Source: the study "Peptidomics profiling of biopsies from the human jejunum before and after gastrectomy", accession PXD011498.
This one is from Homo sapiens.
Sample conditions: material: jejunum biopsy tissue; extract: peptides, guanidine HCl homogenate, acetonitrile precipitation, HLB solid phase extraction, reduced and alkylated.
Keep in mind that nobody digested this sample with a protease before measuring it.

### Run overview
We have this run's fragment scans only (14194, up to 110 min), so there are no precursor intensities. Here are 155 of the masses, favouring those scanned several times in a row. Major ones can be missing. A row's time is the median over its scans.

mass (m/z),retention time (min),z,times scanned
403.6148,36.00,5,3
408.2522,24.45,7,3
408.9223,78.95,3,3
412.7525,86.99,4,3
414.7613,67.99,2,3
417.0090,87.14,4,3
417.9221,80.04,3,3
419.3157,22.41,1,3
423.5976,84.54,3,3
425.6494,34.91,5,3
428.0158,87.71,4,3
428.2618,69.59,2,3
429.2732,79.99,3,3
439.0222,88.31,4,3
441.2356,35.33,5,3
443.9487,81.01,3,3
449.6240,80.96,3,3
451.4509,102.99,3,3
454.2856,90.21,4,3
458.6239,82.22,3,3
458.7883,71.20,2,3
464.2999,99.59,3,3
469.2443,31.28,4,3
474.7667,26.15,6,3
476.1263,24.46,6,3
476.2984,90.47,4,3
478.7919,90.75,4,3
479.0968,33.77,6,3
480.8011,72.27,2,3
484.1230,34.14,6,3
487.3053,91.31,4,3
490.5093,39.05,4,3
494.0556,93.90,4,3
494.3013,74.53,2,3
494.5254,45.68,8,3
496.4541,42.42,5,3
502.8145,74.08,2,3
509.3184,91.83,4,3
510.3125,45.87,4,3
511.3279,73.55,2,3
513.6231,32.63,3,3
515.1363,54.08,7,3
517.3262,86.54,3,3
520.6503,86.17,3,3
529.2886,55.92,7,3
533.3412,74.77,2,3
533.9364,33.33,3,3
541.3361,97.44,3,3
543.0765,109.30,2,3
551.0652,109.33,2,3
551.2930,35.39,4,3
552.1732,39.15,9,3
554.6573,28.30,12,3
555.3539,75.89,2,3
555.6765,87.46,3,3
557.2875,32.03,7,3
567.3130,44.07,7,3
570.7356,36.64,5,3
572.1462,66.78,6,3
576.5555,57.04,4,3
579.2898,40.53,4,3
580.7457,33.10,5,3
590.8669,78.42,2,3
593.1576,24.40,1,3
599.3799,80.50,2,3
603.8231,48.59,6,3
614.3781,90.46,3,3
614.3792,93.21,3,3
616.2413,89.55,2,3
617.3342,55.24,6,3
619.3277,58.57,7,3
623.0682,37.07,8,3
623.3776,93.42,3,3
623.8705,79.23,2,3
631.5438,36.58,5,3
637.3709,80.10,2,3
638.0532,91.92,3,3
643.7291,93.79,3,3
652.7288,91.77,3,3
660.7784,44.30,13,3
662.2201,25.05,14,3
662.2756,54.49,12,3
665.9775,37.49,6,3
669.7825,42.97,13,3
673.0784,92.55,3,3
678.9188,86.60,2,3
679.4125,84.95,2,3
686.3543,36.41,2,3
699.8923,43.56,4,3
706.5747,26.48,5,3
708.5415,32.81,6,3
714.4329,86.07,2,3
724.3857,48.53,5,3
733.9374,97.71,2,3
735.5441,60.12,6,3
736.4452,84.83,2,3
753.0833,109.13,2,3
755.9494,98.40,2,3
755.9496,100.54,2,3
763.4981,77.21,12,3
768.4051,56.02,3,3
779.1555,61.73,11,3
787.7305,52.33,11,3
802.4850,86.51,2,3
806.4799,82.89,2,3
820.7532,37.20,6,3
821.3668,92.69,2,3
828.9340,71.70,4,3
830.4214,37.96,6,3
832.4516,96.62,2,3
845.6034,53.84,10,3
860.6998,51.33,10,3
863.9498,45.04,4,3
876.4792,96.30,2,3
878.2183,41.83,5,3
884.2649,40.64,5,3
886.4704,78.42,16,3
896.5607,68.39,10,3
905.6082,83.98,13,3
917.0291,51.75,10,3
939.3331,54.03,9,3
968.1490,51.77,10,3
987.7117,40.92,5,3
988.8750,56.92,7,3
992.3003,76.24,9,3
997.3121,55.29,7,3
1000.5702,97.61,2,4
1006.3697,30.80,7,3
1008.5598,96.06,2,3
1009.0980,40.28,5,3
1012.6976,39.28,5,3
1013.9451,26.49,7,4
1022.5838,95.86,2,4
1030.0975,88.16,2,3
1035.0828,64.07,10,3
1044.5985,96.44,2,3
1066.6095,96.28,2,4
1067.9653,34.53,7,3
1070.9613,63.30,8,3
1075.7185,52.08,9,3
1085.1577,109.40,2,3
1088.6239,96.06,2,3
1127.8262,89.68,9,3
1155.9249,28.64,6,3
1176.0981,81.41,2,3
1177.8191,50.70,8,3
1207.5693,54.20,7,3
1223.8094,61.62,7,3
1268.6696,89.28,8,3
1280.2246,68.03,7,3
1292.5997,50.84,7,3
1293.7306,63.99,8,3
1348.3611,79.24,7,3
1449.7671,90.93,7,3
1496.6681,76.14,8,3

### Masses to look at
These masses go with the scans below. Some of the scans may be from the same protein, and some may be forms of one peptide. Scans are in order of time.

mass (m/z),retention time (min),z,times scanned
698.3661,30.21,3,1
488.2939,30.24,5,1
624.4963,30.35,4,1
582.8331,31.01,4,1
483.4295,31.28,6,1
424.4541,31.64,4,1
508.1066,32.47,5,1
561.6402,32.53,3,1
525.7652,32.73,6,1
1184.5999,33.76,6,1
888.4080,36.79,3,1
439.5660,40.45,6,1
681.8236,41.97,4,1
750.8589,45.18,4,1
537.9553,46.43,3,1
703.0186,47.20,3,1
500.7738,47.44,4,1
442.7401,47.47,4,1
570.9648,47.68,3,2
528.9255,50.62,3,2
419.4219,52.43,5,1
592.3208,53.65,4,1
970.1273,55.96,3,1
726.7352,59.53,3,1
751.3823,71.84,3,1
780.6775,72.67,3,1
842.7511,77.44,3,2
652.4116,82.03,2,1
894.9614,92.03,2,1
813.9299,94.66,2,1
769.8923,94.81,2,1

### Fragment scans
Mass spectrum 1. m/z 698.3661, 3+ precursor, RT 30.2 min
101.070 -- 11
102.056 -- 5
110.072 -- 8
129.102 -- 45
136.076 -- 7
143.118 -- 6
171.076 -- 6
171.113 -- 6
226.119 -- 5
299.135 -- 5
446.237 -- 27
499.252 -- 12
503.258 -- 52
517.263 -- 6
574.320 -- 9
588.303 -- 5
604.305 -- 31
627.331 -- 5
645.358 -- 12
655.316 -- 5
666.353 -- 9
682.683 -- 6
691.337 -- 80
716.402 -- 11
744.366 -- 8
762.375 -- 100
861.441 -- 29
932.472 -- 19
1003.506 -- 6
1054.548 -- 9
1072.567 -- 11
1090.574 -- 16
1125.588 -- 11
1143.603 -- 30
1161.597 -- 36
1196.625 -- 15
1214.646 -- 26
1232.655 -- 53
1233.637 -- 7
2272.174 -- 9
Fragment matches: 446.237 (y4) | 503.258 (y5) | 604.305 (y6) | 691.337 (y7) | 762.375 (y8) | 861.441 (y9) | 932.472 (y10) | 1003.506 (y11) | 517.263 (b5) | 588.303 (b6) | 716.402 (b7) | 1090.574 (b11) | 1161.597 (b12) | 1232.655 (b13) | 666.353 (b14^2+) | 744.366 (y8-18) | 171.076 (b2-18) | 299.135 (b3-18) | 499.252 (b5-18) | 1072.567 (b11-18) | 1143.603 (b12-18) | 1214.646 (b13-18) | 143.118 (VA-28 internal) | 171.113 (VA internal) | 101.070 (Imm-Q)
Top candidate: STQTVAKTTTAAAVASTGPSSR
Confidence: high
Could also be: none
Source protein: Microtubule-associated protein 4 (MAP4, P27816)

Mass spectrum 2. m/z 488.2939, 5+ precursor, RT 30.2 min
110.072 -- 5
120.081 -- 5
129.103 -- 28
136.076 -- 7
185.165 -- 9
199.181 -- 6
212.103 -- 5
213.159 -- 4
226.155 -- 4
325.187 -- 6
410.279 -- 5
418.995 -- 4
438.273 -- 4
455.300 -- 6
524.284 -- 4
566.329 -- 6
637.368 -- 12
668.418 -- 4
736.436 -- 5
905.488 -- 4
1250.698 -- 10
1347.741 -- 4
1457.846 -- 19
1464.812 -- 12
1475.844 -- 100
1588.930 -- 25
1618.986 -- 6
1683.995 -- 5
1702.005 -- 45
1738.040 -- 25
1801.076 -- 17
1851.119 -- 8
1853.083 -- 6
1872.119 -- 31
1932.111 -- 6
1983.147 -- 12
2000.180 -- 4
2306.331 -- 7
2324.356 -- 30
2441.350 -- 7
Fragment matches: 668.418 (y6) | 1250.698 (y11) | 1475.844 (y13) | 1588.930 (y14) | 1702.005 (y15) | 1801.076 (y16) | 1872.119 (y17) | 2000.180 (y18) | 2324.356 (y21) | 325.187 (b3) | 438.273 (b4) | 566.329 (b5) | 637.368 (b6) | 736.436 (b7) | 129.103 (y1-18) | 1457.846 (y13-18) | 1683.995 (y15-18) | 1983.147 (y18-17) | 2306.331 (y21-18) | 410.279 (a4) | 185.165 (VL-28 internal) | 212.103 (PN internal) | 213.159 (VL internal) | 226.155 (PK internal) | 455.300 (PKKT internal) | 524.284 (PNIQA internal) | 110.072 (Imm-H)
Top candidate: LPNIQAVLLPKKTESHHKAKGK
Confidence: fairly high
Could also be: none
Source protein: Histone H2A type 1-B/E (H2AC4, P04908) (or a close relative)

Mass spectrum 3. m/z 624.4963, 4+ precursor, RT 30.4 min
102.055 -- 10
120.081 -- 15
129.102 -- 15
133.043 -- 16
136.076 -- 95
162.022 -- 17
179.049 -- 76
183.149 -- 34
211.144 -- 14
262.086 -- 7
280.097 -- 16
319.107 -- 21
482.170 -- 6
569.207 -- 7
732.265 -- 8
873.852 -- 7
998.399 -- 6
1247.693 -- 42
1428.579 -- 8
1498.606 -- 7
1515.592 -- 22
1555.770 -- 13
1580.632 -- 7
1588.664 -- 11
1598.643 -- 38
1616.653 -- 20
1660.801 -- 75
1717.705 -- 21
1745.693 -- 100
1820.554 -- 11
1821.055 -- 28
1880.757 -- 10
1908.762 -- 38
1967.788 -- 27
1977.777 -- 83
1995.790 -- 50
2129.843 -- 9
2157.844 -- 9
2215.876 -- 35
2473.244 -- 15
Fragment matches: 179.049 (y1) | 280.097 (y2) | 1428.579 (b10) | 1515.592 (b11) | 1616.653 (b12) | 1745.693 (b13) | 1908.762 (b14) | 1995.790 (b15) | 998.399 (b15^2+) | 2215.876 (b17) | 262.086 (y2-18) | 319.107 (y3-18) | 482.170 (y4-18) | 569.207 (y5-18) | 732.265 (y6-18) | 1598.643 (b12-18) | 1977.777 (b15-18) | 1588.664 (a12) | 1717.705 (a13) | 1880.757 (a14) | 1967.788 (a15) | 102.055 (Imm-E) | 120.081 (Imm-F) | 133.043 (Imm-C(cam)) | 136.076 (Imm-Y)
Top candidate: FTC[+57.0215]HC[+57.0215]RRSC[+57.0215]YSTEYSYGTC[+57.0215]
Confidence: fairly high
Could also be: none
Source protein: Defensin-6 (DEFA6, Q01524)

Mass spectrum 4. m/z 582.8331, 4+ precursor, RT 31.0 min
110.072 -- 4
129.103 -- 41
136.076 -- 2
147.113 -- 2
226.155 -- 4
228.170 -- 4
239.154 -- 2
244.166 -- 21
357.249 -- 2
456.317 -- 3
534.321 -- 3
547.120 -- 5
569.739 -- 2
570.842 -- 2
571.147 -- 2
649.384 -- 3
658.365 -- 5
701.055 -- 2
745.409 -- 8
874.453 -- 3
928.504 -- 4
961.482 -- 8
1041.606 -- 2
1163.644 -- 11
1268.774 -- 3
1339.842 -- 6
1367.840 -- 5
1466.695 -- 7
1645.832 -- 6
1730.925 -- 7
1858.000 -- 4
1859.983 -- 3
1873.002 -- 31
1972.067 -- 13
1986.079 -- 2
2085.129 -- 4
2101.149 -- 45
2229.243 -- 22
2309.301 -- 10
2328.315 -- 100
Fragment matches: 147.113 (y1) | 244.166 (y2) | 357.249 (y3) | 456.317 (y4) | 745.409 (y7) | 874.453 (y8) | 961.482 (y9) | 1730.925 (y16) | 1859.983 (y17) | 2101.149 (y19) | 701.055 (y19^3+) | 2229.243 (y20) | 228.170 (b2) | 1268.774 (b11) | 1367.840 (b12) | 1873.002 (b17) | 1972.067 (b18) | 129.103 (y1-18) | 226.155 (y2-18) | 1339.842 (a12) | 2328.315 (parent)
Top candidate: VKKIETRDGKLVSESSDVLPK
Confidence: high
Could also be: none
Source protein: Keratin, type II cytoskeletal 8 (KRT8, P05787) (or a close relative)

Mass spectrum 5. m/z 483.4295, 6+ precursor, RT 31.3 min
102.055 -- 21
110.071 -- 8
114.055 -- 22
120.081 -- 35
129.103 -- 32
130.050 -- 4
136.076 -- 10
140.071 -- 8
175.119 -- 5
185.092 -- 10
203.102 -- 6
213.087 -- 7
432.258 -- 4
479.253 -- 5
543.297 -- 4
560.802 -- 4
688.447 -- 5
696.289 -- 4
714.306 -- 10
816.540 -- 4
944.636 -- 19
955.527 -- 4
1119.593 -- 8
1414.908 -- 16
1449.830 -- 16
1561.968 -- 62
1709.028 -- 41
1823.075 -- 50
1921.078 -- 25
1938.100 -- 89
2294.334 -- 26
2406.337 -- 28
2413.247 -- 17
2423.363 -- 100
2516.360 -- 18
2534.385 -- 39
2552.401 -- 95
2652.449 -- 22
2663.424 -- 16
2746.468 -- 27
Fragment matches: 175.119 (y1) | 432.258 (y3) | 688.447 (y5) | 816.540 (y6) | 944.636 (y7) | 1414.908 (y11) | 1561.968 (y12) | 1709.028 (y13) | 1823.075 (y14) | 1938.100 (y15) | 2294.334 (y18) | 2423.363 (y19) | 2552.401 (y20) | 114.055 (b1) | 1921.078 (y15-17) | 2406.337 (y19-17) | 2534.385 (y20-18) | 102.055 (Imm-E) | 120.081 (Imm-F)
Top candidate: [+42.0106]-AETEERSLDNFFAKRDKKKKKER
Confidence: high
Could also be: none
Source protein: Protein CDV3 homolog (CDV3, Q9UKY7)

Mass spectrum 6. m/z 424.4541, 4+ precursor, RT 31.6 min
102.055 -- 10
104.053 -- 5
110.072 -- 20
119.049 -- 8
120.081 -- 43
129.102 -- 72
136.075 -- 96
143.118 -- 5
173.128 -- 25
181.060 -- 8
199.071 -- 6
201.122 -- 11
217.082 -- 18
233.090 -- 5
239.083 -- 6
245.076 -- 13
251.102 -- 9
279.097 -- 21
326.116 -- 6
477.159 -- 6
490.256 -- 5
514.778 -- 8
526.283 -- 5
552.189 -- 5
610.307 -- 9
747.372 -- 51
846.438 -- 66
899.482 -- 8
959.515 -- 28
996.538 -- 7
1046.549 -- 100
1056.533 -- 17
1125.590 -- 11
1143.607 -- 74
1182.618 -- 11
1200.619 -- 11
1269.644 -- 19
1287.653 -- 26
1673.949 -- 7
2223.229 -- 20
Fragment matches: 326.116 (y2) | 610.307 (y4) | 747.372 (y5) | 846.438 (y6) | 959.515 (y7) | 1046.549 (y8) | 1143.607 (y9) | 1200.619 (y10) | 1287.653 (y11) | 279.097 (b2) | 552.189 (b5) | 514.778 (y8-18^2+) | 1125.590 (y9-18) | 1182.618 (y10-18) | 1269.644 (y11-18) | 477.159 (b4-18) | 251.102 (a2) | 173.128 (SI-28 internal) | 199.071 (ES-18 internal) | 201.122 (SI internal) | 217.082 (ES internal) | 245.076 (DE internal) | 102.055 (Imm-E) | 110.072 (Imm-H) | 120.081 (Imm-F) | 136.075 (Imm-Y)
Top candidate: YDESGPSIVHRKC[+57.0215]F
Confidence: high
Could also be: none
Source protein: Actin, cytoplasmic 1 (ACTB, P60709) (or a close relative)

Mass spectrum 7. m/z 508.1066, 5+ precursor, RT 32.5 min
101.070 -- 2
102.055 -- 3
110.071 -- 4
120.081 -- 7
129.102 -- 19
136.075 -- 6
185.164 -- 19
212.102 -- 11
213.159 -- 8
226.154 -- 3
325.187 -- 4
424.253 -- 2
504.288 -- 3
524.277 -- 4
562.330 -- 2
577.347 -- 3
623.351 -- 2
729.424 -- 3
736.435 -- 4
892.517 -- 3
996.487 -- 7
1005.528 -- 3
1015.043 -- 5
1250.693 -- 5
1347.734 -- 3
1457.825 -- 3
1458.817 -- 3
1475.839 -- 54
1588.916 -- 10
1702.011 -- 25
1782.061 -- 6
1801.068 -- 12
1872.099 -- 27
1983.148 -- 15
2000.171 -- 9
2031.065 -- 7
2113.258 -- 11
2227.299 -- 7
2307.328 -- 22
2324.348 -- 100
Relative to scan 2, the neutral mass is about 99.06 Da heavier. Recurring here: scan 2's y11, y13, y14, y15, y16, y17, y18 and y21. Shifted by that mass: scan 2's b3 to 424.253 (b4 here), b6 to 736.435 (b7 here).
Fragment matches: 892.517 (y8) | 1250.693 (y11) | 1475.839 (y13) | 1588.916 (y14) | 1702.011 (y15) | 1801.068 (y16) | 1872.099 (y17) | 2000.171 (y18) | 2113.258 (y19) | 2227.299 (y20) | 2324.348 (y21) | 213.159 (b2) | 424.253 (b4) | 736.435 (b7) | 129.102 (y1-18) | 1457.825 (y13-18) | 1458.817 (y13-17) | 729.424 (y13-18^2+) | 1983.148 (y18-17) | 2307.328 (y21-17) | 185.164 (a2) | 212.102 (PN internal) | 226.154 (PK internal) | 325.187 (LPN internal) | 623.351 (PNIQAV internal) | 101.070 (Imm-Q) | 102.055 (Imm-E) | 110.071 (Imm-H)
Top candidate: VLPNIQAVLLPKKTESHHKAKGK
Confidence: high
Could also be: none
Source protein: Histone H2A type 1-B/E (H2AC4, P04908) (or a close relative)

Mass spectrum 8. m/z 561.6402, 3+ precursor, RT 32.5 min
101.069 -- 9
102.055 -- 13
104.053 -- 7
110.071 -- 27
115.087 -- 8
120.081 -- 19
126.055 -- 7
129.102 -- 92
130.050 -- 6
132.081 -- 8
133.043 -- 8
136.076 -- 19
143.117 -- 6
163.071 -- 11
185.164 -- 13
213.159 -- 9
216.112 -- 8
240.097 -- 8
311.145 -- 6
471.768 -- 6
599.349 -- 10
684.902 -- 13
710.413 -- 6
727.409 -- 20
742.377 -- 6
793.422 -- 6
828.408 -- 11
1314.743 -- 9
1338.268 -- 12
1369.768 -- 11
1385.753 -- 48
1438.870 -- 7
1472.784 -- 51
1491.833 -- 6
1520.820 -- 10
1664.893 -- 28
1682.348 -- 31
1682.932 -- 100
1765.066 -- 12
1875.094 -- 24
Fragment matches: 163.071 (y2) | 828.408 (y8) | 130.050 (b1) | 599.349 (b5) | 727.409 (b6) | 471.768 (b8^2+) | 1314.743 (b11-18) | 102.055 (a1) | 101.069 (Imm-Q) | 136.076 (Imm-Y)
Top candidate: [+42.0106]-SIRVTQKSYKVSTSG
Confidence: high
Could also be: none
Source protein: Keratin, type II cytoskeletal 8 (KRT8, P05787) (or a close relative)

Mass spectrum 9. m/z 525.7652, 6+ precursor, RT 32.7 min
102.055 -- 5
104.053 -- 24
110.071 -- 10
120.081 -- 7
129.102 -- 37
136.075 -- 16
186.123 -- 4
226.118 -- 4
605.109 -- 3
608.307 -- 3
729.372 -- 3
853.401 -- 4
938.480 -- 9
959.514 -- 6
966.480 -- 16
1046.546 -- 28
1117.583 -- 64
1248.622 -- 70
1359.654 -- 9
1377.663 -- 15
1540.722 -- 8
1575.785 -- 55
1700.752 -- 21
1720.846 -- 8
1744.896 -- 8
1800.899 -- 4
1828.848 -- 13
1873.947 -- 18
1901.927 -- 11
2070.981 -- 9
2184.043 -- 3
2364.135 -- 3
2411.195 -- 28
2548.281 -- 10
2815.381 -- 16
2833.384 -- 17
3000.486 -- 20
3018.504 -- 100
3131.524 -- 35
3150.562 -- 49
Fragment matches: none
Top candidate: no confident match

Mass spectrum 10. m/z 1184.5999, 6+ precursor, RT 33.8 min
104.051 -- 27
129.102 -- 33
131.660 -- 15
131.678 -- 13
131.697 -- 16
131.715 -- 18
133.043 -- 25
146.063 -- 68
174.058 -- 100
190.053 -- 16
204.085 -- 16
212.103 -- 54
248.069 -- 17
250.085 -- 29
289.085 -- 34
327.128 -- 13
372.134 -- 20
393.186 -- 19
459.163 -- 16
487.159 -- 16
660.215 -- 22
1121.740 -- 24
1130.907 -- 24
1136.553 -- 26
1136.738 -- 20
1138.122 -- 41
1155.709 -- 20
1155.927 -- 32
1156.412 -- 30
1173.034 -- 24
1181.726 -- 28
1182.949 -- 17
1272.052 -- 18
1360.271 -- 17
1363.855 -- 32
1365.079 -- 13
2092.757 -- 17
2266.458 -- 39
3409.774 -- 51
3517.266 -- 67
Fragment matches: none
Top candidate: unassigned

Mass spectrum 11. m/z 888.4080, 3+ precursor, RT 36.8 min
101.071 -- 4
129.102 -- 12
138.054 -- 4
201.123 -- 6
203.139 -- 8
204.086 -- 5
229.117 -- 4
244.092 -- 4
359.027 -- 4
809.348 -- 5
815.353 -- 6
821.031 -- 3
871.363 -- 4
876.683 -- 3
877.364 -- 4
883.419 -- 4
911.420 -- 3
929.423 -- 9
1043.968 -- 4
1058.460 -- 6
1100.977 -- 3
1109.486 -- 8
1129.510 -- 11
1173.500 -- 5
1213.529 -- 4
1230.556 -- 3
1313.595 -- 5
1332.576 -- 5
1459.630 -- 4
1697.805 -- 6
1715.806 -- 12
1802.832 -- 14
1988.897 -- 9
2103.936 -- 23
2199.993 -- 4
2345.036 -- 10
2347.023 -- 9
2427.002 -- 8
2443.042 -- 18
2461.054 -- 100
Fragment matches: 203.139 (y2) | 1332.576 (y12) | 929.423 (b8) | 1058.460 (b9) | 1129.510 (b10) | 1230.556 (b11) | 1459.630 (b13) | 1715.806 (b15) | 1802.832 (b16) | 1988.897 (b18) | 2103.936 (b19) | 1109.486 (b20^2+) | 1173.500 (b21^2+) | 2461.054 (b22) | 911.420 (b8-18) | 1213.529 (b11-17) | 1313.595 (b12-18) | 1697.805 (b15-18) | 1043.968 (b19-17^2+) | 2199.993 (b20-18) | 1100.977 (b20-17^2+) | 2443.042 (b22-18) | 201.123 (SL internal) | 229.117 (DL internal) | 244.092 (QD internal) | 101.071 (Imm-Q)
Top candidate: ESLQERADEATTQKQSGEDNQDLA
Confidence: fairly high
Could also be: none
Source protein: Defensin alpha 5 (DEFA5, Q01523)

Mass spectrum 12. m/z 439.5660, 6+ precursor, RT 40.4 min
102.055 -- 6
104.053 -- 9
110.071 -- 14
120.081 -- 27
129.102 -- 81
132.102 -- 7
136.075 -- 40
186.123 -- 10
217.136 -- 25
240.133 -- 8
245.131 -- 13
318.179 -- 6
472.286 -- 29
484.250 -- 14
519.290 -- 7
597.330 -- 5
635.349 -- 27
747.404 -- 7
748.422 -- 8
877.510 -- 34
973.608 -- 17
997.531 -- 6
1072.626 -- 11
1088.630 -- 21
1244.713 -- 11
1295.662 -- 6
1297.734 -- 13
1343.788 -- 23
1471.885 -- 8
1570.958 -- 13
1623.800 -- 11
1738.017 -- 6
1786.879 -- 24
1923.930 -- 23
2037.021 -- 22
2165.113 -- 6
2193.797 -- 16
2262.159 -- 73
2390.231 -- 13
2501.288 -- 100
Fragment matches: 132.102 (y1) | 318.179 (y2) | 1623.800 (y13) | 1786.879 (y14) | 1923.930 (y15) | 2037.021 (y16) | 2165.113 (y17) | 2262.159 (y18) | 2390.231 (y19) | 2501.288 (b20) | 102.055 (Imm-E) | 104.053 (Imm-M) | 110.071 (Imm-H) | 120.081 (Imm-F) | 136.075 (Imm-Y)
Top candidate: [+42.0106]-AEKPKLHYFNARGRMESTRWL
Confidence: fairly high
Could also be: none
Source protein: Glutathione S-transferase A1 (GSTA1, P08263)

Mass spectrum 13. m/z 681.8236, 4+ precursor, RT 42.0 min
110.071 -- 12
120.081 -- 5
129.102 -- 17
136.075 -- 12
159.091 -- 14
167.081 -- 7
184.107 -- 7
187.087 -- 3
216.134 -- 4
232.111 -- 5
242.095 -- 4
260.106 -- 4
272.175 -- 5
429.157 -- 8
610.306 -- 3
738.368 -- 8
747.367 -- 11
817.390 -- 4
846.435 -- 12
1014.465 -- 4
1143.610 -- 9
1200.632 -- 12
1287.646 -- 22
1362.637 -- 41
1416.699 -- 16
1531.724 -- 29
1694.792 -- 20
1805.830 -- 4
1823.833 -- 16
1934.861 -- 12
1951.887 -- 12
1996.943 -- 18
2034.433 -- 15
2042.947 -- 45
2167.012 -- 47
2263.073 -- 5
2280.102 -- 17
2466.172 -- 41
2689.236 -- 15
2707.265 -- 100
Compared with scan 6, this peptide measures about 1029.48 Da heavier. Shared peaks include scan 6's y4, y5, y6, y9, y10 and y11.
Fragment matches: 610.306 (y4) | 747.367 (y5) | 846.435 (y6) | 1143.610 (y9) | 1200.632 (y10) | 1287.646 (y11) | 1416.699 (y12) | 1531.724 (y13) | 1694.792 (y14) | 1823.833 (y15) | 1951.887 (y16) | 2167.012 (y18) | 2280.102 (y19) | 2466.172 (y20) | 1805.830 (y15-18) | 1934.861 (y16-17) | 2263.073 (y19-17) | 216.134 (SK internal) | 110.071 (Imm-H) | 120.081 (Imm-F) | 136.075 (Imm-Y) | 159.091 (Imm-W)
Top candidate: [-17.0265]-QM[+15.9949]WISKQEYDESGPSIVHRKC[+57.0215]F
Confidence: fairly high
Could also be: none
Source protein: Actin, cytoplasmic 1 (ACTB, P60709) (or a close relative)

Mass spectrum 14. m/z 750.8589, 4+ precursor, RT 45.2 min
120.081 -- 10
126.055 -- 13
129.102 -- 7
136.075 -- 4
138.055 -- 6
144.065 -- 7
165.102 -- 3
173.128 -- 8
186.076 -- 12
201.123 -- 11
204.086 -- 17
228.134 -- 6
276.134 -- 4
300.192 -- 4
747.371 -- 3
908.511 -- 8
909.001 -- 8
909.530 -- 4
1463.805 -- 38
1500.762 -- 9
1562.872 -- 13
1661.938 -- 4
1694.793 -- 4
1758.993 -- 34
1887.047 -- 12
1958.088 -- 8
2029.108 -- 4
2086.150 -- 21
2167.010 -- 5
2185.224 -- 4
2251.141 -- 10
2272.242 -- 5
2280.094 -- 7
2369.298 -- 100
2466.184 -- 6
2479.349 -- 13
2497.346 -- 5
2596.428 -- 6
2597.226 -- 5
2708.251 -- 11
Against scan 13, this peptide measures about 276.14 Da heavier. Shared peaks include scan 13's y5, y14, y18, y19 and y20.
Fragment matches: 747.371 (y5) | 1694.793 (y14) | 2167.010 (y18) | 2280.094 (y19) | 2466.184 (y20) | 2597.226 (y21) | 276.134 (b2) | 2708.251 (y22-17) | 120.081 (Imm-F) | 136.075 (Imm-Y)
Top candidate: FQQMWISKQEYDESGPSIVHRKC[+57.0215]F
Confidence: fairly high
Could also be: none
Source protein: Actin, cytoplasmic 1 (ACTB, P60709) (or a close relative)

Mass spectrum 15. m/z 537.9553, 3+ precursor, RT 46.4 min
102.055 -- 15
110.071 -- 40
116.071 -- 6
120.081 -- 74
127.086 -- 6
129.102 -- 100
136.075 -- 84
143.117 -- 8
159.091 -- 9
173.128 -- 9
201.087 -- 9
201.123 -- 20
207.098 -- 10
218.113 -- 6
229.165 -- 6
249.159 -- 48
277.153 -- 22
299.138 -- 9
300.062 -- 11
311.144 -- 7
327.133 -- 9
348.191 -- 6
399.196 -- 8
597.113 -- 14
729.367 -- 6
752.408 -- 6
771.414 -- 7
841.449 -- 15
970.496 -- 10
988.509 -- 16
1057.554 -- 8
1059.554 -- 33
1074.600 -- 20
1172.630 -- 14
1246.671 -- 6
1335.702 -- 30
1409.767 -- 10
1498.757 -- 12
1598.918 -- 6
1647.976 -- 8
Fragment matches: 218.113 (y2) | 841.449 (y8) | 988.509 (y9) | 1059.554 (y10) | 1172.630 (y11) | 1335.702 (y12) | 1498.757 (y13) | 277.153 (b2) | 771.414 (b6) | 1057.554 (b9) | 201.087 (y2-17) | 970.496 (y9-18) | 249.159 (a2) | 299.138 (YY-28 internal) | 327.133 (YY internal) | 348.191 (YLA internal) | 110.071 (Imm-H) | 120.081 (Imm-F) | 136.075 (Imm-Y)
Top candidate: IYYLAFSAKSHIQA
Confidence: high
Could also be: none
Source protein: Translocon-associated protein subunit delta (SSR4, P51571)

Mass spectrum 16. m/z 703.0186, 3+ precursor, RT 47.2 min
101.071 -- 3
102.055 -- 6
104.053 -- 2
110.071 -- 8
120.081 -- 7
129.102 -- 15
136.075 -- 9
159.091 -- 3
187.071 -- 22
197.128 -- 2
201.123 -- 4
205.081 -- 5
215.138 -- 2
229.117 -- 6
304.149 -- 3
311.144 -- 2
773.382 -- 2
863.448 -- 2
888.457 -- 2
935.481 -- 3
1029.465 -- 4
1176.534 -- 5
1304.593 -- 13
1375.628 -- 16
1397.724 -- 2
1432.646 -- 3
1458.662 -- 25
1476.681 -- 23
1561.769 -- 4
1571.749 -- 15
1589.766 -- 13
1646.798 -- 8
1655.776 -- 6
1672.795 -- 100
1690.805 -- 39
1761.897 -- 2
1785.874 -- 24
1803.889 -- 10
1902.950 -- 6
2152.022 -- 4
Fragment matches: 205.081 (y2) | 304.149 (y3) | 1029.465 (b8) | 1176.534 (b9) | 1304.593 (b10) | 1375.628 (b11) | 1476.681 (b12) | 1589.766 (b13) | 1690.805 (b14) | 1803.889 (b15) | 1902.950 (b16) | 187.071 (y2-18) | 1458.662 (b12-18) | 1571.749 (b13-18) | 1672.795 (b14-18) | 1785.874 (b15-18) | 1561.769 (a13) | 197.128 (TI-18 internal) | 201.123 (VE-28 internal) | 215.138 (TI internal) | 229.117 (VE internal) | 101.071 (Imm-Q) | 102.055 (Imm-E) | 110.071 (Imm-H) | 120.081 (Imm-F) | 136.075 (Imm-Y)
Top candidate: C[+57.0215]QINRYGHFQATITIVEG
Confidence: high
Could also be: none
Source protein: Transmembrane glycoprotein NMB (GPNMB, Q14956)

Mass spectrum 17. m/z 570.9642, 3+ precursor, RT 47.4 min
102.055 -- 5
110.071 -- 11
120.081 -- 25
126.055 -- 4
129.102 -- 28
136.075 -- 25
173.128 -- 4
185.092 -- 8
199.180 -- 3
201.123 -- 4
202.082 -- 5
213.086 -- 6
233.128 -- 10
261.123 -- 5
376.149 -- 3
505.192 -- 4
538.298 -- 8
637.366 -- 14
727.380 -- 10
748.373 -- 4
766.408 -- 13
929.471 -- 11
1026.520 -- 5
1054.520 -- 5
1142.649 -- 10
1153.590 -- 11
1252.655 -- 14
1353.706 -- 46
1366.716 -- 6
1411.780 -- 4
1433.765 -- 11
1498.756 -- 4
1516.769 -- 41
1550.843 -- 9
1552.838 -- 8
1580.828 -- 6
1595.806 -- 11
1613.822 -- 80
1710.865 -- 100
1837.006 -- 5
Fragment matches: 1054.520 (y8) | 1153.590 (y9) | 1252.655 (y10) | 1353.706 (y11) | 1516.769 (y12) | 1613.822 (y13) | 1498.756 (y12-18) | 1595.806 (y13-18) | 1710.865 (parent) | 173.128 (TV-28 internal) | 201.123 (TV internal) | 233.128 (PY-28 internal) | 261.123 (PY internal) | 120.081 (Imm-F) | 136.075 (Imm-Y)
Top candidate: PPYTVVYFPVRGRC[+57.0215]
Confidence: fairly high
Could also be: none
Source protein: Glutathione S-transferase P (GSTP1, P09211)

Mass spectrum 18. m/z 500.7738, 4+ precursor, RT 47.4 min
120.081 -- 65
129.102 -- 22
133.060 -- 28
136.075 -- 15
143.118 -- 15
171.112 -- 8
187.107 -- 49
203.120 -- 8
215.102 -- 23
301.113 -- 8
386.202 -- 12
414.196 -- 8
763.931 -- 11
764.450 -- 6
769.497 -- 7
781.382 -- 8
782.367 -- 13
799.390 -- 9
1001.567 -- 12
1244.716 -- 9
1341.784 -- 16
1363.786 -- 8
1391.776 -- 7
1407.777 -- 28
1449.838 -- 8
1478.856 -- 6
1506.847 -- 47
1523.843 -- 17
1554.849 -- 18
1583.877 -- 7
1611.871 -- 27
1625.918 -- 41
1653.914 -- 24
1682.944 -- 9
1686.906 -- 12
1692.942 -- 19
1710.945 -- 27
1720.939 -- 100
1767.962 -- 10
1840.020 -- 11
Fragment matches: 133.060 (y2) | 1523.843 (y14) | 1686.906 (y15) | 215.102 (b2) | 1720.939 (b15) | 1767.962 (y16-18) | 187.107 (a2) | 1692.942 (a15) | 120.081 (Imm-F) | 136.075 (Imm-Y)
Top candidate: DVVYALKRQGRTLYGFGG
Confidence: fairly high
Could also be: none
Source protein: Histone H4 (H4C1, P62805)

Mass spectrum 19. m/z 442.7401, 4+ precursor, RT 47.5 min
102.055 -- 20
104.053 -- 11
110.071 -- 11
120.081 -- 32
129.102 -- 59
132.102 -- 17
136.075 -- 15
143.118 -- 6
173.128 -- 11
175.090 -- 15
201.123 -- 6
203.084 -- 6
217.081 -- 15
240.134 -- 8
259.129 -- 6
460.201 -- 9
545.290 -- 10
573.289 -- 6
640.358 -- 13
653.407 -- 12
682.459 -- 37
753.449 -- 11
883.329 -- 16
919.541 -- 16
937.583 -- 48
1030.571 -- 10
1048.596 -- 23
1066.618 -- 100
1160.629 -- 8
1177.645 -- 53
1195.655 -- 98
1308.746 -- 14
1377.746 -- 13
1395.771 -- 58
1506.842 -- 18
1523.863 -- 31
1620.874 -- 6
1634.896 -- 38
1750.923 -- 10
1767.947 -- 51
Fragment matches: 937.583 (y7) | 1066.618 (y8) | 1195.655 (y9) | 1308.746 (y10) | 1395.771 (y11) | 1523.863 (y12) | 460.201 (b4) | 573.289 (b5) | 1048.596 (y8-18) | 1177.645 (y9-18) | 1377.746 (y11-18) | 1506.842 (y12-17) | 1634.896 (y13-18) | 217.081 (a2) | 545.290 (a5) | 1767.947 (parent) | 173.128 (SL-28 internal) | 201.123 (SL internal) | 102.055 (Imm-E) | 120.081 (Imm-F)
Top candidate: DEKSLEEARKIFRF
Confidence: fairly high
Could also be: none
Source protein: Glutathione S-transferase A1 (GSTA1, P08263) (or a close relative)

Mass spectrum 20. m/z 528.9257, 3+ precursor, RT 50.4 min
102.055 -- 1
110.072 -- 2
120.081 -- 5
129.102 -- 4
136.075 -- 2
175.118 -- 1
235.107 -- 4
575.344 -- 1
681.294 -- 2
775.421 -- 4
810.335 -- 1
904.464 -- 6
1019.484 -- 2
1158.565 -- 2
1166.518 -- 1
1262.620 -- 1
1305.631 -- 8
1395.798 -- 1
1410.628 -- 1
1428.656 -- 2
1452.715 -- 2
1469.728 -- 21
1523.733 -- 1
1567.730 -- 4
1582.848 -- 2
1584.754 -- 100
Fragment matches: 175.118 (y1) | 575.344 (y4) | 775.421 (y6) | 904.464 (y7) | 1019.484 (y8) | 1469.728 (y11) | 681.294 (b5) | 810.335 (b6) | 1166.518 (b9) | 1410.628 (b11) | 1158.565 (y9-17) | 1305.631 (y10-17) | 1452.715 (y11-17) | 235.107 (a2) | 1584.754 (parent) | 102.055 (Imm-E) | 120.081 (Imm-F)
Top candidate: DFFRDEAERIMR
Confidence: high
Could also be: none
Source protein: Dipeptidase 1 (DPEP1, P16444)

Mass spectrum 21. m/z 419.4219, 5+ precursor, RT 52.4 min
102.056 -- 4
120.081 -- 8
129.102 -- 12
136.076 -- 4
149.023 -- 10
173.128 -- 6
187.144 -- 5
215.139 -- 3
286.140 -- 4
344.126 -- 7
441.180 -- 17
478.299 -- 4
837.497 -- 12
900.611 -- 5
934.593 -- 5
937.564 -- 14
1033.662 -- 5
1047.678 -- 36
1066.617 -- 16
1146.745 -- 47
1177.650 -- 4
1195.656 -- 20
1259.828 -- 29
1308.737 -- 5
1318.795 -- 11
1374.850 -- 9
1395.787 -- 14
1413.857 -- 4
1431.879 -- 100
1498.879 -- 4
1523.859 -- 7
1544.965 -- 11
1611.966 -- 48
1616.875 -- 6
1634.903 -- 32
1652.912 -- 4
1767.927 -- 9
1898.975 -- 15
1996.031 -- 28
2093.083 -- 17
Against scan 19, this peptide measures about 325.14 Da heavier. Shared peaks include scan 19's y7, y8, y9, y10, y11 and y12.
Fragment matches: 937.564 (y7) | 1066.617 (y8) | 1195.656 (y9) | 1308.737 (y10) | 1395.787 (y11) | 1523.859 (y12) | 1652.912 (y13) | 1767.927 (y14) | 1898.975 (y15) | 1996.031 (y16) | 441.180 (b4) | 1177.650 (y9-18) | 1634.903 (y13-18) | 2093.083 (parent) | 344.126 (PMD internal) | 102.056 (Imm-E) | 120.081 (Imm-F)
Top candidate: PPMDEKSLEEARKIFRF
Confidence: high
Could also be: none
Source protein: Glutathione S-transferase A1 (GSTA1, P08263) (or a close relative)

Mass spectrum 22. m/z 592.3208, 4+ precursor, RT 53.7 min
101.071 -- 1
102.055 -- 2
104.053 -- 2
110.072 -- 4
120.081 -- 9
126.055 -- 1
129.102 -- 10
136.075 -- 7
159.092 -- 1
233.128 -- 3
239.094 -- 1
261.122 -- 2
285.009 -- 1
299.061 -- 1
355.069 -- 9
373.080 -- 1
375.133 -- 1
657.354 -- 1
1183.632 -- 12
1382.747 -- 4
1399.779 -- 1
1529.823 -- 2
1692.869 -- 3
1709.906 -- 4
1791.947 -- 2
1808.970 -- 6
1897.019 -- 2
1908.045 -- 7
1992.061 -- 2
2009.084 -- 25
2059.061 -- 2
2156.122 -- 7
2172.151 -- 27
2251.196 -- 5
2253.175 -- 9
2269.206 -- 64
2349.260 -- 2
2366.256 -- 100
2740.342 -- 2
Against scan 17, this peptide measures about 655.38 Da heavier. Moved by the same mass: scan 17's y8 to 1709.906 (y14 here), y9 to 1808.970 (y15 here), y10 to 1908.045 (y16 here), y11 to 2009.084 (y17 here), y12 to 2172.151 (y18 here).
Fragment matches: 1399.779 (y12) | 1709.906 (y14) | 1808.970 (y15) | 1908.045 (y16) | 2009.084 (y17) | 2172.151 (y18) | 2269.206 (y19) | 657.354 (b6) | 1692.869 (b14) | 1382.747 (y12-17) | 1529.823 (y13-17) | 1791.947 (y15-17) | 1992.061 (y17-17) | 2251.196 (y19-18) | 1183.632 (parent^2+) | 2366.256 (parent) | 233.128 (PY-28 internal) | 261.122 (PY internal) | 104.053 (Imm-M) | 120.081 (Imm-F) | 136.075 (Imm-Y)
Top candidate: PPYTVVYFPVRGRC[+57.0215]AALRML
Confidence: fairly high
Could also be: none
Source protein: Glutathione S-transferase P (GSTP1, P09211)

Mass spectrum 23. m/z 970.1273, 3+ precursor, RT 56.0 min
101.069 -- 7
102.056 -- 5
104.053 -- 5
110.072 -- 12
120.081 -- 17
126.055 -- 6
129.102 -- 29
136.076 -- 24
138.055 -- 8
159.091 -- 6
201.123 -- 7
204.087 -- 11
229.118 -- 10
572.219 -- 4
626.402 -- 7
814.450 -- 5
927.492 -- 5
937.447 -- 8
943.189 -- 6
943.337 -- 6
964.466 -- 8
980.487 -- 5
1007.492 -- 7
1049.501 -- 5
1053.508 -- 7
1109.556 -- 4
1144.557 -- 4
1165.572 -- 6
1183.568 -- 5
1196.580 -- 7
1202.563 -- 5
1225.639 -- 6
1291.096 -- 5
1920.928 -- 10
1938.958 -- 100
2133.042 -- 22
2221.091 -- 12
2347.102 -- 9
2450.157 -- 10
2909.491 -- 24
Fragment matches: none
Top candidate: no reliable match

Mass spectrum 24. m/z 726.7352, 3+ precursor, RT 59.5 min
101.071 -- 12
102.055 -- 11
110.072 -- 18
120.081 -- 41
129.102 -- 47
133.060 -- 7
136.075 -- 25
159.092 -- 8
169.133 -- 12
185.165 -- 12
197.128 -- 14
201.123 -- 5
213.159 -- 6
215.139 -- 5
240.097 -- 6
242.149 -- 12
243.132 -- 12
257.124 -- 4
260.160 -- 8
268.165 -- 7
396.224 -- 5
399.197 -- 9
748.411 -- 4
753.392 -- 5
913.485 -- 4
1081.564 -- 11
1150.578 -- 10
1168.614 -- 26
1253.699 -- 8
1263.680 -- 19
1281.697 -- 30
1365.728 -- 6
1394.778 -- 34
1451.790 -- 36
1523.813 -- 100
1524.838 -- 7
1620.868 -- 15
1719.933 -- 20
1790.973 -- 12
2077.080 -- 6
Fragment matches: 260.160 (y2) | 197.128 (b2) | 1081.564 (b9) | 1168.614 (b10) | 1281.697 (b11) | 1394.778 (b12) | 1523.813 (b13) | 1620.868 (b14) | 1719.933 (b15) | 1790.973 (b16) | 242.149 (y2-18) | 243.132 (y2-17) | 1263.680 (b11-18) | 169.133 (a2) | 1253.699 (a11) | 201.123 (SI internal) | 215.139 (TI internal) | 257.124 (QQ internal) | 268.165 (PVA internal) | 396.224 (PVAQ internal) | 101.071 (Imm-Q) | 102.055 (Imm-E) | 110.072 (Imm-H) | 120.081 (Imm-F)
Top candidate: PVFHTRTIESILEPVAQQI
Confidence: high
Could also be: none
Source protein: Vinculin (VCL, P18206)

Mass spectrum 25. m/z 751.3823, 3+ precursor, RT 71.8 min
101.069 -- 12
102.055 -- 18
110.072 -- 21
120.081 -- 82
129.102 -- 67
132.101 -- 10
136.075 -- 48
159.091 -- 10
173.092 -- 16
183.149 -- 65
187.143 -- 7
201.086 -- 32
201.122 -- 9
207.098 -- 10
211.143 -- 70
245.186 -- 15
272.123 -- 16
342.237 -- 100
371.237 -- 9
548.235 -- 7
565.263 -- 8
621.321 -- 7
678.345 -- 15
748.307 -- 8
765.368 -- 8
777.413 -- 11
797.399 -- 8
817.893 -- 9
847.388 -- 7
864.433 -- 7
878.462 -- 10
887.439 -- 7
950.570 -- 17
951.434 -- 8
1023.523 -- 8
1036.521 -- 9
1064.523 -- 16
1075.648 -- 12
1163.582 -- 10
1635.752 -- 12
Fragment matches: 132.101 (y1) | 245.186 (y2) | 342.237 (y3) | 201.086 (b2) | 272.123 (b3) | 748.307 (b7) | 847.388 (b8) | 173.092 (a2) | 183.149 (IP-28 internal) | 201.122 (TV internal) | 211.143 (IP internal) | 102.055 (Imm-E) | 120.081 (Imm-F) | 136.075 (Imm-Y)
Top candidate: AEAFDDVVGETVGKTDYIPLL
Confidence: fairly high
Could also be: none
Source protein: Microtubule-associated protein 4 (MAP4, P27816)

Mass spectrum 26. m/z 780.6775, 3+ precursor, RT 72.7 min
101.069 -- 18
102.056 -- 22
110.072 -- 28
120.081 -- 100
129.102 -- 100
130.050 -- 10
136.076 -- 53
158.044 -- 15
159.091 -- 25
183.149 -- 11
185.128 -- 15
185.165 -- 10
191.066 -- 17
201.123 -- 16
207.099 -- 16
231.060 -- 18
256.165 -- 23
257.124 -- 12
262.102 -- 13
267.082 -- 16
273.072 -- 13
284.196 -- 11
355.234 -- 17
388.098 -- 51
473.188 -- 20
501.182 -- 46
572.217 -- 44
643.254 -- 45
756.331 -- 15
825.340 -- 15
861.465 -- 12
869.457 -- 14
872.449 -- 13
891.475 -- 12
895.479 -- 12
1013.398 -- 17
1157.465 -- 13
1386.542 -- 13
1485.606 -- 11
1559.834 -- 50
Fragment matches: 191.066 (y2) | 262.102 (y3) | 1157.465 (y12) | 1386.542 (y14) | 1485.606 (y15) | 158.044 (b1) | 273.072 (b2) | 388.098 (b3) | 501.182 (b4) | 572.217 (b5) | 643.254 (b6) | 756.331 (b7) | 130.050 (a1) | 473.188 (a4) | 185.128 (IA internal) | 231.060 (DD internal) | 256.165 (IAA internal) | 284.196 (ALV internal) | 355.234 (AALV internal) | 120.081 (Imm-F)
Top candidate: [+42.0106]-DDDIAALVVDNGSGMC[+57.0215]KAGFAGD
Confidence: high
Could also be: none
Source protein: Actin, cytoplasmic 1 (ACTB, P60709)

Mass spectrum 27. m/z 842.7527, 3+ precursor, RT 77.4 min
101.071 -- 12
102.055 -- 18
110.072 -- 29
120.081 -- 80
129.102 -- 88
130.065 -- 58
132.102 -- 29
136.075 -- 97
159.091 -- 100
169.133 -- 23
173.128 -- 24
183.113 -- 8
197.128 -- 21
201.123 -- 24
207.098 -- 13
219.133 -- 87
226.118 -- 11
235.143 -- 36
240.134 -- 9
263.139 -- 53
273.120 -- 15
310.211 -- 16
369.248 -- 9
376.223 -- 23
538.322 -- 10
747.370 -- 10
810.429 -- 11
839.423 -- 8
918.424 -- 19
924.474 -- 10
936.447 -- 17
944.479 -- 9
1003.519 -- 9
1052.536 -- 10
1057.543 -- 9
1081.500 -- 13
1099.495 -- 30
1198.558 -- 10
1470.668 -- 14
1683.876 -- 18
Fragment matches: 132.102 (y1) | 219.133 (y2) | 747.370 (y7) | 263.139 (b2) | 376.223 (b3) | 1099.495 (b10) | 1198.558 (b11) | 1470.668 (b14) | 201.123 (y2-18) | 918.424 (b9-18) | 235.143 (a2) | 169.133 (PV-28 internal) | 197.128 (PV internal) | 273.120 (TGN internal) | 310.211 (PVI internal) | 538.322 (PVIID internal) | 102.055 (Imm-E) | 136.075 (Imm-Y) | 159.091 (Imm-W)
Top candidate: VYLASDESAYVTGNPVIIDGGWSL
Confidence: fairly high
Could also be: none
Source protein: Dehydrogenase/reductase SDR family member 6 (BDH2, Q9BUT1)

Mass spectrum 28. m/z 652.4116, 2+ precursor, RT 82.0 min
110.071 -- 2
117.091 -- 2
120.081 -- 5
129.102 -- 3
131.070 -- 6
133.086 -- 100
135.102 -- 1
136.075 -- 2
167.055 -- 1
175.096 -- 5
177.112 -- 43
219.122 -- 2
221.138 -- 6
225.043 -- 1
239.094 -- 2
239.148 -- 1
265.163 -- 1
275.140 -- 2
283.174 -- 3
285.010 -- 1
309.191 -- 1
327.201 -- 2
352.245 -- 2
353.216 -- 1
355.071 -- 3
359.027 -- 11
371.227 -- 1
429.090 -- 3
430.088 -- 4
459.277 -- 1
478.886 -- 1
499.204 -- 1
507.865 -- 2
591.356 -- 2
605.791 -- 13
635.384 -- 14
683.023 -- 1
Fragment matches: none
Top candidate: unassigned

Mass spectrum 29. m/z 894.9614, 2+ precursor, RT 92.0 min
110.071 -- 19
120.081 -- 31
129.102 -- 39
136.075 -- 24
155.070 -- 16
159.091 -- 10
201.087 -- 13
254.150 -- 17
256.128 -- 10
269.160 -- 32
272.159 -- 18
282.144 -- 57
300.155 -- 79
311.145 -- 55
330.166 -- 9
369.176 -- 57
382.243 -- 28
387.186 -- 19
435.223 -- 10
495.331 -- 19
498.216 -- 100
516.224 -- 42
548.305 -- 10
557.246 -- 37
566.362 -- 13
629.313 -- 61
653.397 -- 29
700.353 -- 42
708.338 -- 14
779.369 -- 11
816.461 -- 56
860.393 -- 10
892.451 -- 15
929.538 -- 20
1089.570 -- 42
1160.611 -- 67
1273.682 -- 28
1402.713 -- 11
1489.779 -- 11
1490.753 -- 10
Fragment matches: 269.160 (y2) | 382.243 (y3) | 495.331 (y4) | 566.362 (y5) | 653.397 (y6) | 816.461 (y7) | 929.538 (y8) | 1089.570 (y9) | 1160.611 (y10) | 1273.682 (y11) | 1402.713 (y12) | 1489.779 (y13) | 201.087 (b2) | 300.155 (b3) | 387.186 (b4) | 516.224 (b5) | 629.313 (b6) | 700.353 (b7) | 860.393 (b8) | 282.144 (b3-18) | 369.176 (b4-18) | 498.216 (b5-18) | 272.159 (a3) | 330.166 (SEL internal) | 435.223 (IYSA internal) | 110.071 (Imm-H) | 136.075 (Imm-Y)
Top candidate: [+42.0106]-ASVSELAC[+57.0215]IYSALILH
Confidence: high
Could also be: none
Source protein: Large ribosomal subunit protein P1 (RPLP1, P05386)

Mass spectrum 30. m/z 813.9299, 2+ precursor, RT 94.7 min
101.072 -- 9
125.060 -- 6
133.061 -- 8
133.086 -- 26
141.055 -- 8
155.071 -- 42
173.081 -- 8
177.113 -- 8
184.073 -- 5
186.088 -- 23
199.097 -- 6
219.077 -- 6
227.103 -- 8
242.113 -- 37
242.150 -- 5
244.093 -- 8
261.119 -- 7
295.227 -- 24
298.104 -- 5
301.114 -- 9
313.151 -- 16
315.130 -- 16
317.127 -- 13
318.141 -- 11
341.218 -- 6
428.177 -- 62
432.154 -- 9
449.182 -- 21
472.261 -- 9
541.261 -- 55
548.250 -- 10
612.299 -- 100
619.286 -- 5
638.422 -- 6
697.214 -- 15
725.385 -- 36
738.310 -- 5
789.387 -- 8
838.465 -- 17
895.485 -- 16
Fragment matches: 133.061 (y1) | 261.119 (y2) | 318.141 (y3) | 449.182 (y4) | 548.250 (y5) | 619.286 (y6) | 789.387 (y8) | 242.113 (b2) | 313.151 (b3) | 428.177 (b4) | 541.261 (b5) | 612.299 (b6) | 725.385 (b7) | 838.465 (b8) | 895.485 (b9) | 244.093 (y2-17) | 301.114 (y3-17) | 432.154 (y4-17) | 186.088 (GQ internal) | 242.150 (GLA internal) | 315.130 (QAD internal) | 317.127 (MGQ internal) | 341.218 (GLAV internal) | 101.072 (Imm-Q)
Top candidate: [+42.0106]-AQADIALIGLAVMGQN
Confidence: high
Could also be: none
Source protein: 6-phosphogluconate dehydrogenase, decarboxylating (PGD, P52209)

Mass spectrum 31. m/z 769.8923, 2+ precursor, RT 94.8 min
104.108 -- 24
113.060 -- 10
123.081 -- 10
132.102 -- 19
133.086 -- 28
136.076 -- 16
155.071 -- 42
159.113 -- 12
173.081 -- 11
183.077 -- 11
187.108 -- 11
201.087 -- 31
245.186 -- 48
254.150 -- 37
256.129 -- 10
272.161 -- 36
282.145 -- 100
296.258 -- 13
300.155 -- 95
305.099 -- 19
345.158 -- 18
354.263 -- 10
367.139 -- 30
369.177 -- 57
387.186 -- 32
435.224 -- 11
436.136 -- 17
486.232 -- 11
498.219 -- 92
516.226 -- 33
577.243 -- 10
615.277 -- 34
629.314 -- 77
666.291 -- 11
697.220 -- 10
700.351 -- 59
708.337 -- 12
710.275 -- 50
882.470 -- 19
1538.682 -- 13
Relative to scan 29, this peptide measures about 250.14 Da lighter. Shared peaks include scan 29's b2, b3, b4, b5, b6 and b7. Shifted by that mass: that scan's y3 to 132.102 (y1 here), y4 to 245.186 (y2 here).
Fragment matches: 132.102 (y1) | 245.186 (y2) | 201.087 (b2) | 300.155 (b3) | 387.186 (b4) | 516.226 (b5) | 629.314 (b6) | 700.351 (b7) | 183.077 (b2-18) | 282.145 (b3-18) | 369.177 (b4-18) | 498.219 (b5-18) | 272.161 (a3) | 159.113 (SV-28 internal) | 187.108 (SV internal) | 345.158 (LAC[+57.0215] internal) | 435.224 (IYSA internal) | 136.076 (Imm-Y)
Top candidate: [+42.0106]-ASVSELAC[+57.0215]IYSALI
Confidence: high
Could also be: none
Source protein: Large ribosomal subunit protein P1 (RPLP1, P05386)

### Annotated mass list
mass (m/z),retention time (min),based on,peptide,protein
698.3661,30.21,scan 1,STQTVAKTTTAAAVASTGPSSR,MAP4
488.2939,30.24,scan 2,LPNIQAVLLPKKTESHHKAKGK,H2AC4 (or a close relative)
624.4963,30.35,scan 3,FTC[+57.0215]HC[+57.0215]RRSC[+57.0215]YSTEYSYGTC[+57.0215],DEFA6
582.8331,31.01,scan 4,VKKIETRDGKLVSESSDVLPK,KRT8 (or a close relative)
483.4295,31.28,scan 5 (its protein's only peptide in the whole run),[+42.0106]-AETEERSLDNFFAKRDKKKKKER,CDV3 (rests on one peptide)
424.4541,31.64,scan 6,YDESGPSIVHRKC[+57.0215]F,ACTB (or a close relative)
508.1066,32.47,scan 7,VLPNIQAVLLPKKTESHHKAKGK,H2AC4 (or a close relative)
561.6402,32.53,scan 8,[+42.0106]-SIRVTQKSYKVSTSG,KRT8 (or a close relative)
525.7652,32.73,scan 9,unknown,-
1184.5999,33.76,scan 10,unknown,-
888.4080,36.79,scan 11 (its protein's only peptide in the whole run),ESLQERADEATTQKQSGEDNQDLA,DEFA5 (rests on one peptide)
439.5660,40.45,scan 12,[+42.0106]-AEKPKLHYFNARGRMESTRWL,GSTA1
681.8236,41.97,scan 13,[-17.0265]-QM[+15.9949]WISKQEYDESGPSIVHRKC[+57.0215]F,ACTB (or a close relative)
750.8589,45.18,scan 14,FQQMWISKQEYDESGPSIVHRKC[+57.0215]F,ACTB (or a close relative)
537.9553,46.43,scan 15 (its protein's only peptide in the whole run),IYYLAFSAKSHIQA,SSR4 (rests on one peptide)
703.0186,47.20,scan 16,C[+57.0215]QINRYGHFQATITIVEG,GPNMB
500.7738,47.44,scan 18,DVVYALKRQGRTLYGFGG,H4C1
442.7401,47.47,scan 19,DEKSLEEARKIFRF,GSTA1 (or a close relative)
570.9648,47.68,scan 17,PPYTVVYFPVRGRC[+57.0215],GSTP1
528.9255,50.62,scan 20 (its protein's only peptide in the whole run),DFFRDEAERIMR,DPEP1 (rests on one peptide)
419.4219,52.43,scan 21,PPMDEKSLEEARKIFRF,GSTA1 (or a close relative)
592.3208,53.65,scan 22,PPYTVVYFPVRGRC[+57.0215]AALRML,GSTP1
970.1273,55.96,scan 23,unknown,-
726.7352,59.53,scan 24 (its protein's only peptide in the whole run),PVFHTRTIESILEPVAQQI,VCL (rests on one peptide)
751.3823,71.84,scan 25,AEAFDDVVGETVGKTDYIPLL,MAP4
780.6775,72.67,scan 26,[+42.0106]-DDDIAALVVDNGSGMC[+57.0215]KAGFAGD,ACTB
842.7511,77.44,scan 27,VYLASDESAYVTGNPVIIDGGWSL,BDH2
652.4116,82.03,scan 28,unknown,-
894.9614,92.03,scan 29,[+42.0106]-ASVSELAC[+57.0215]IYSALILH,RPLP1
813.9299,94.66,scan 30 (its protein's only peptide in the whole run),[+42.0106]-AQADIALIGLAVMGQN,PGD (rests on one peptide)
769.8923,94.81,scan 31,[+42.0106]-ASVSELAC[+57.0215]IYSALI,RPLP1

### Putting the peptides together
- Scans 1 and 25: 2 peptides of Microtubule-associated protein 4 (MAP4, P27816). These scans cover residues 31-51 and 803-824 of its 1152 residues.
- Scans 2 and 7: 2 peptides of Histone H2A type 1-B/E (H2AC4, P04908). These scans cover residues 108-130 of its 130 residues. Each could also come from a close relative.
- Scans 4 and 8: 2 peptides of Keratin, type II cytoskeletal 8 (KRT8, P05787). These scans cover residues 2-16 and 463-483 of its 483 residues.
- Scans 6, 13, 14 and 26: 4 peptides of Actin, cytoplasmic 1 (ACTB, P60709). These scans cover residues 2-24 and 352-375 of its 375 residues. 3 of the peptides could also come from a close relative.
- Scans 12, 19 and 21: 3 peptides of Glutathione S-transferase A1 (GSTA1, P08263). These scans cover residues 2-22 and 206-222 of its 222 residues. 2 of the peptides could also come from a close relative.
- Scans 17 and 22: 2 peptides of Glutathione S-transferase P (GSTP1, P09211). These scans cover residues 2-21 of its 210 residues.
- Scans 29 and 31: 2 peptides of Large ribosomal subunit protein P1 (RPLP1, P05386). These scans cover residues 2-17 of its 114 residues.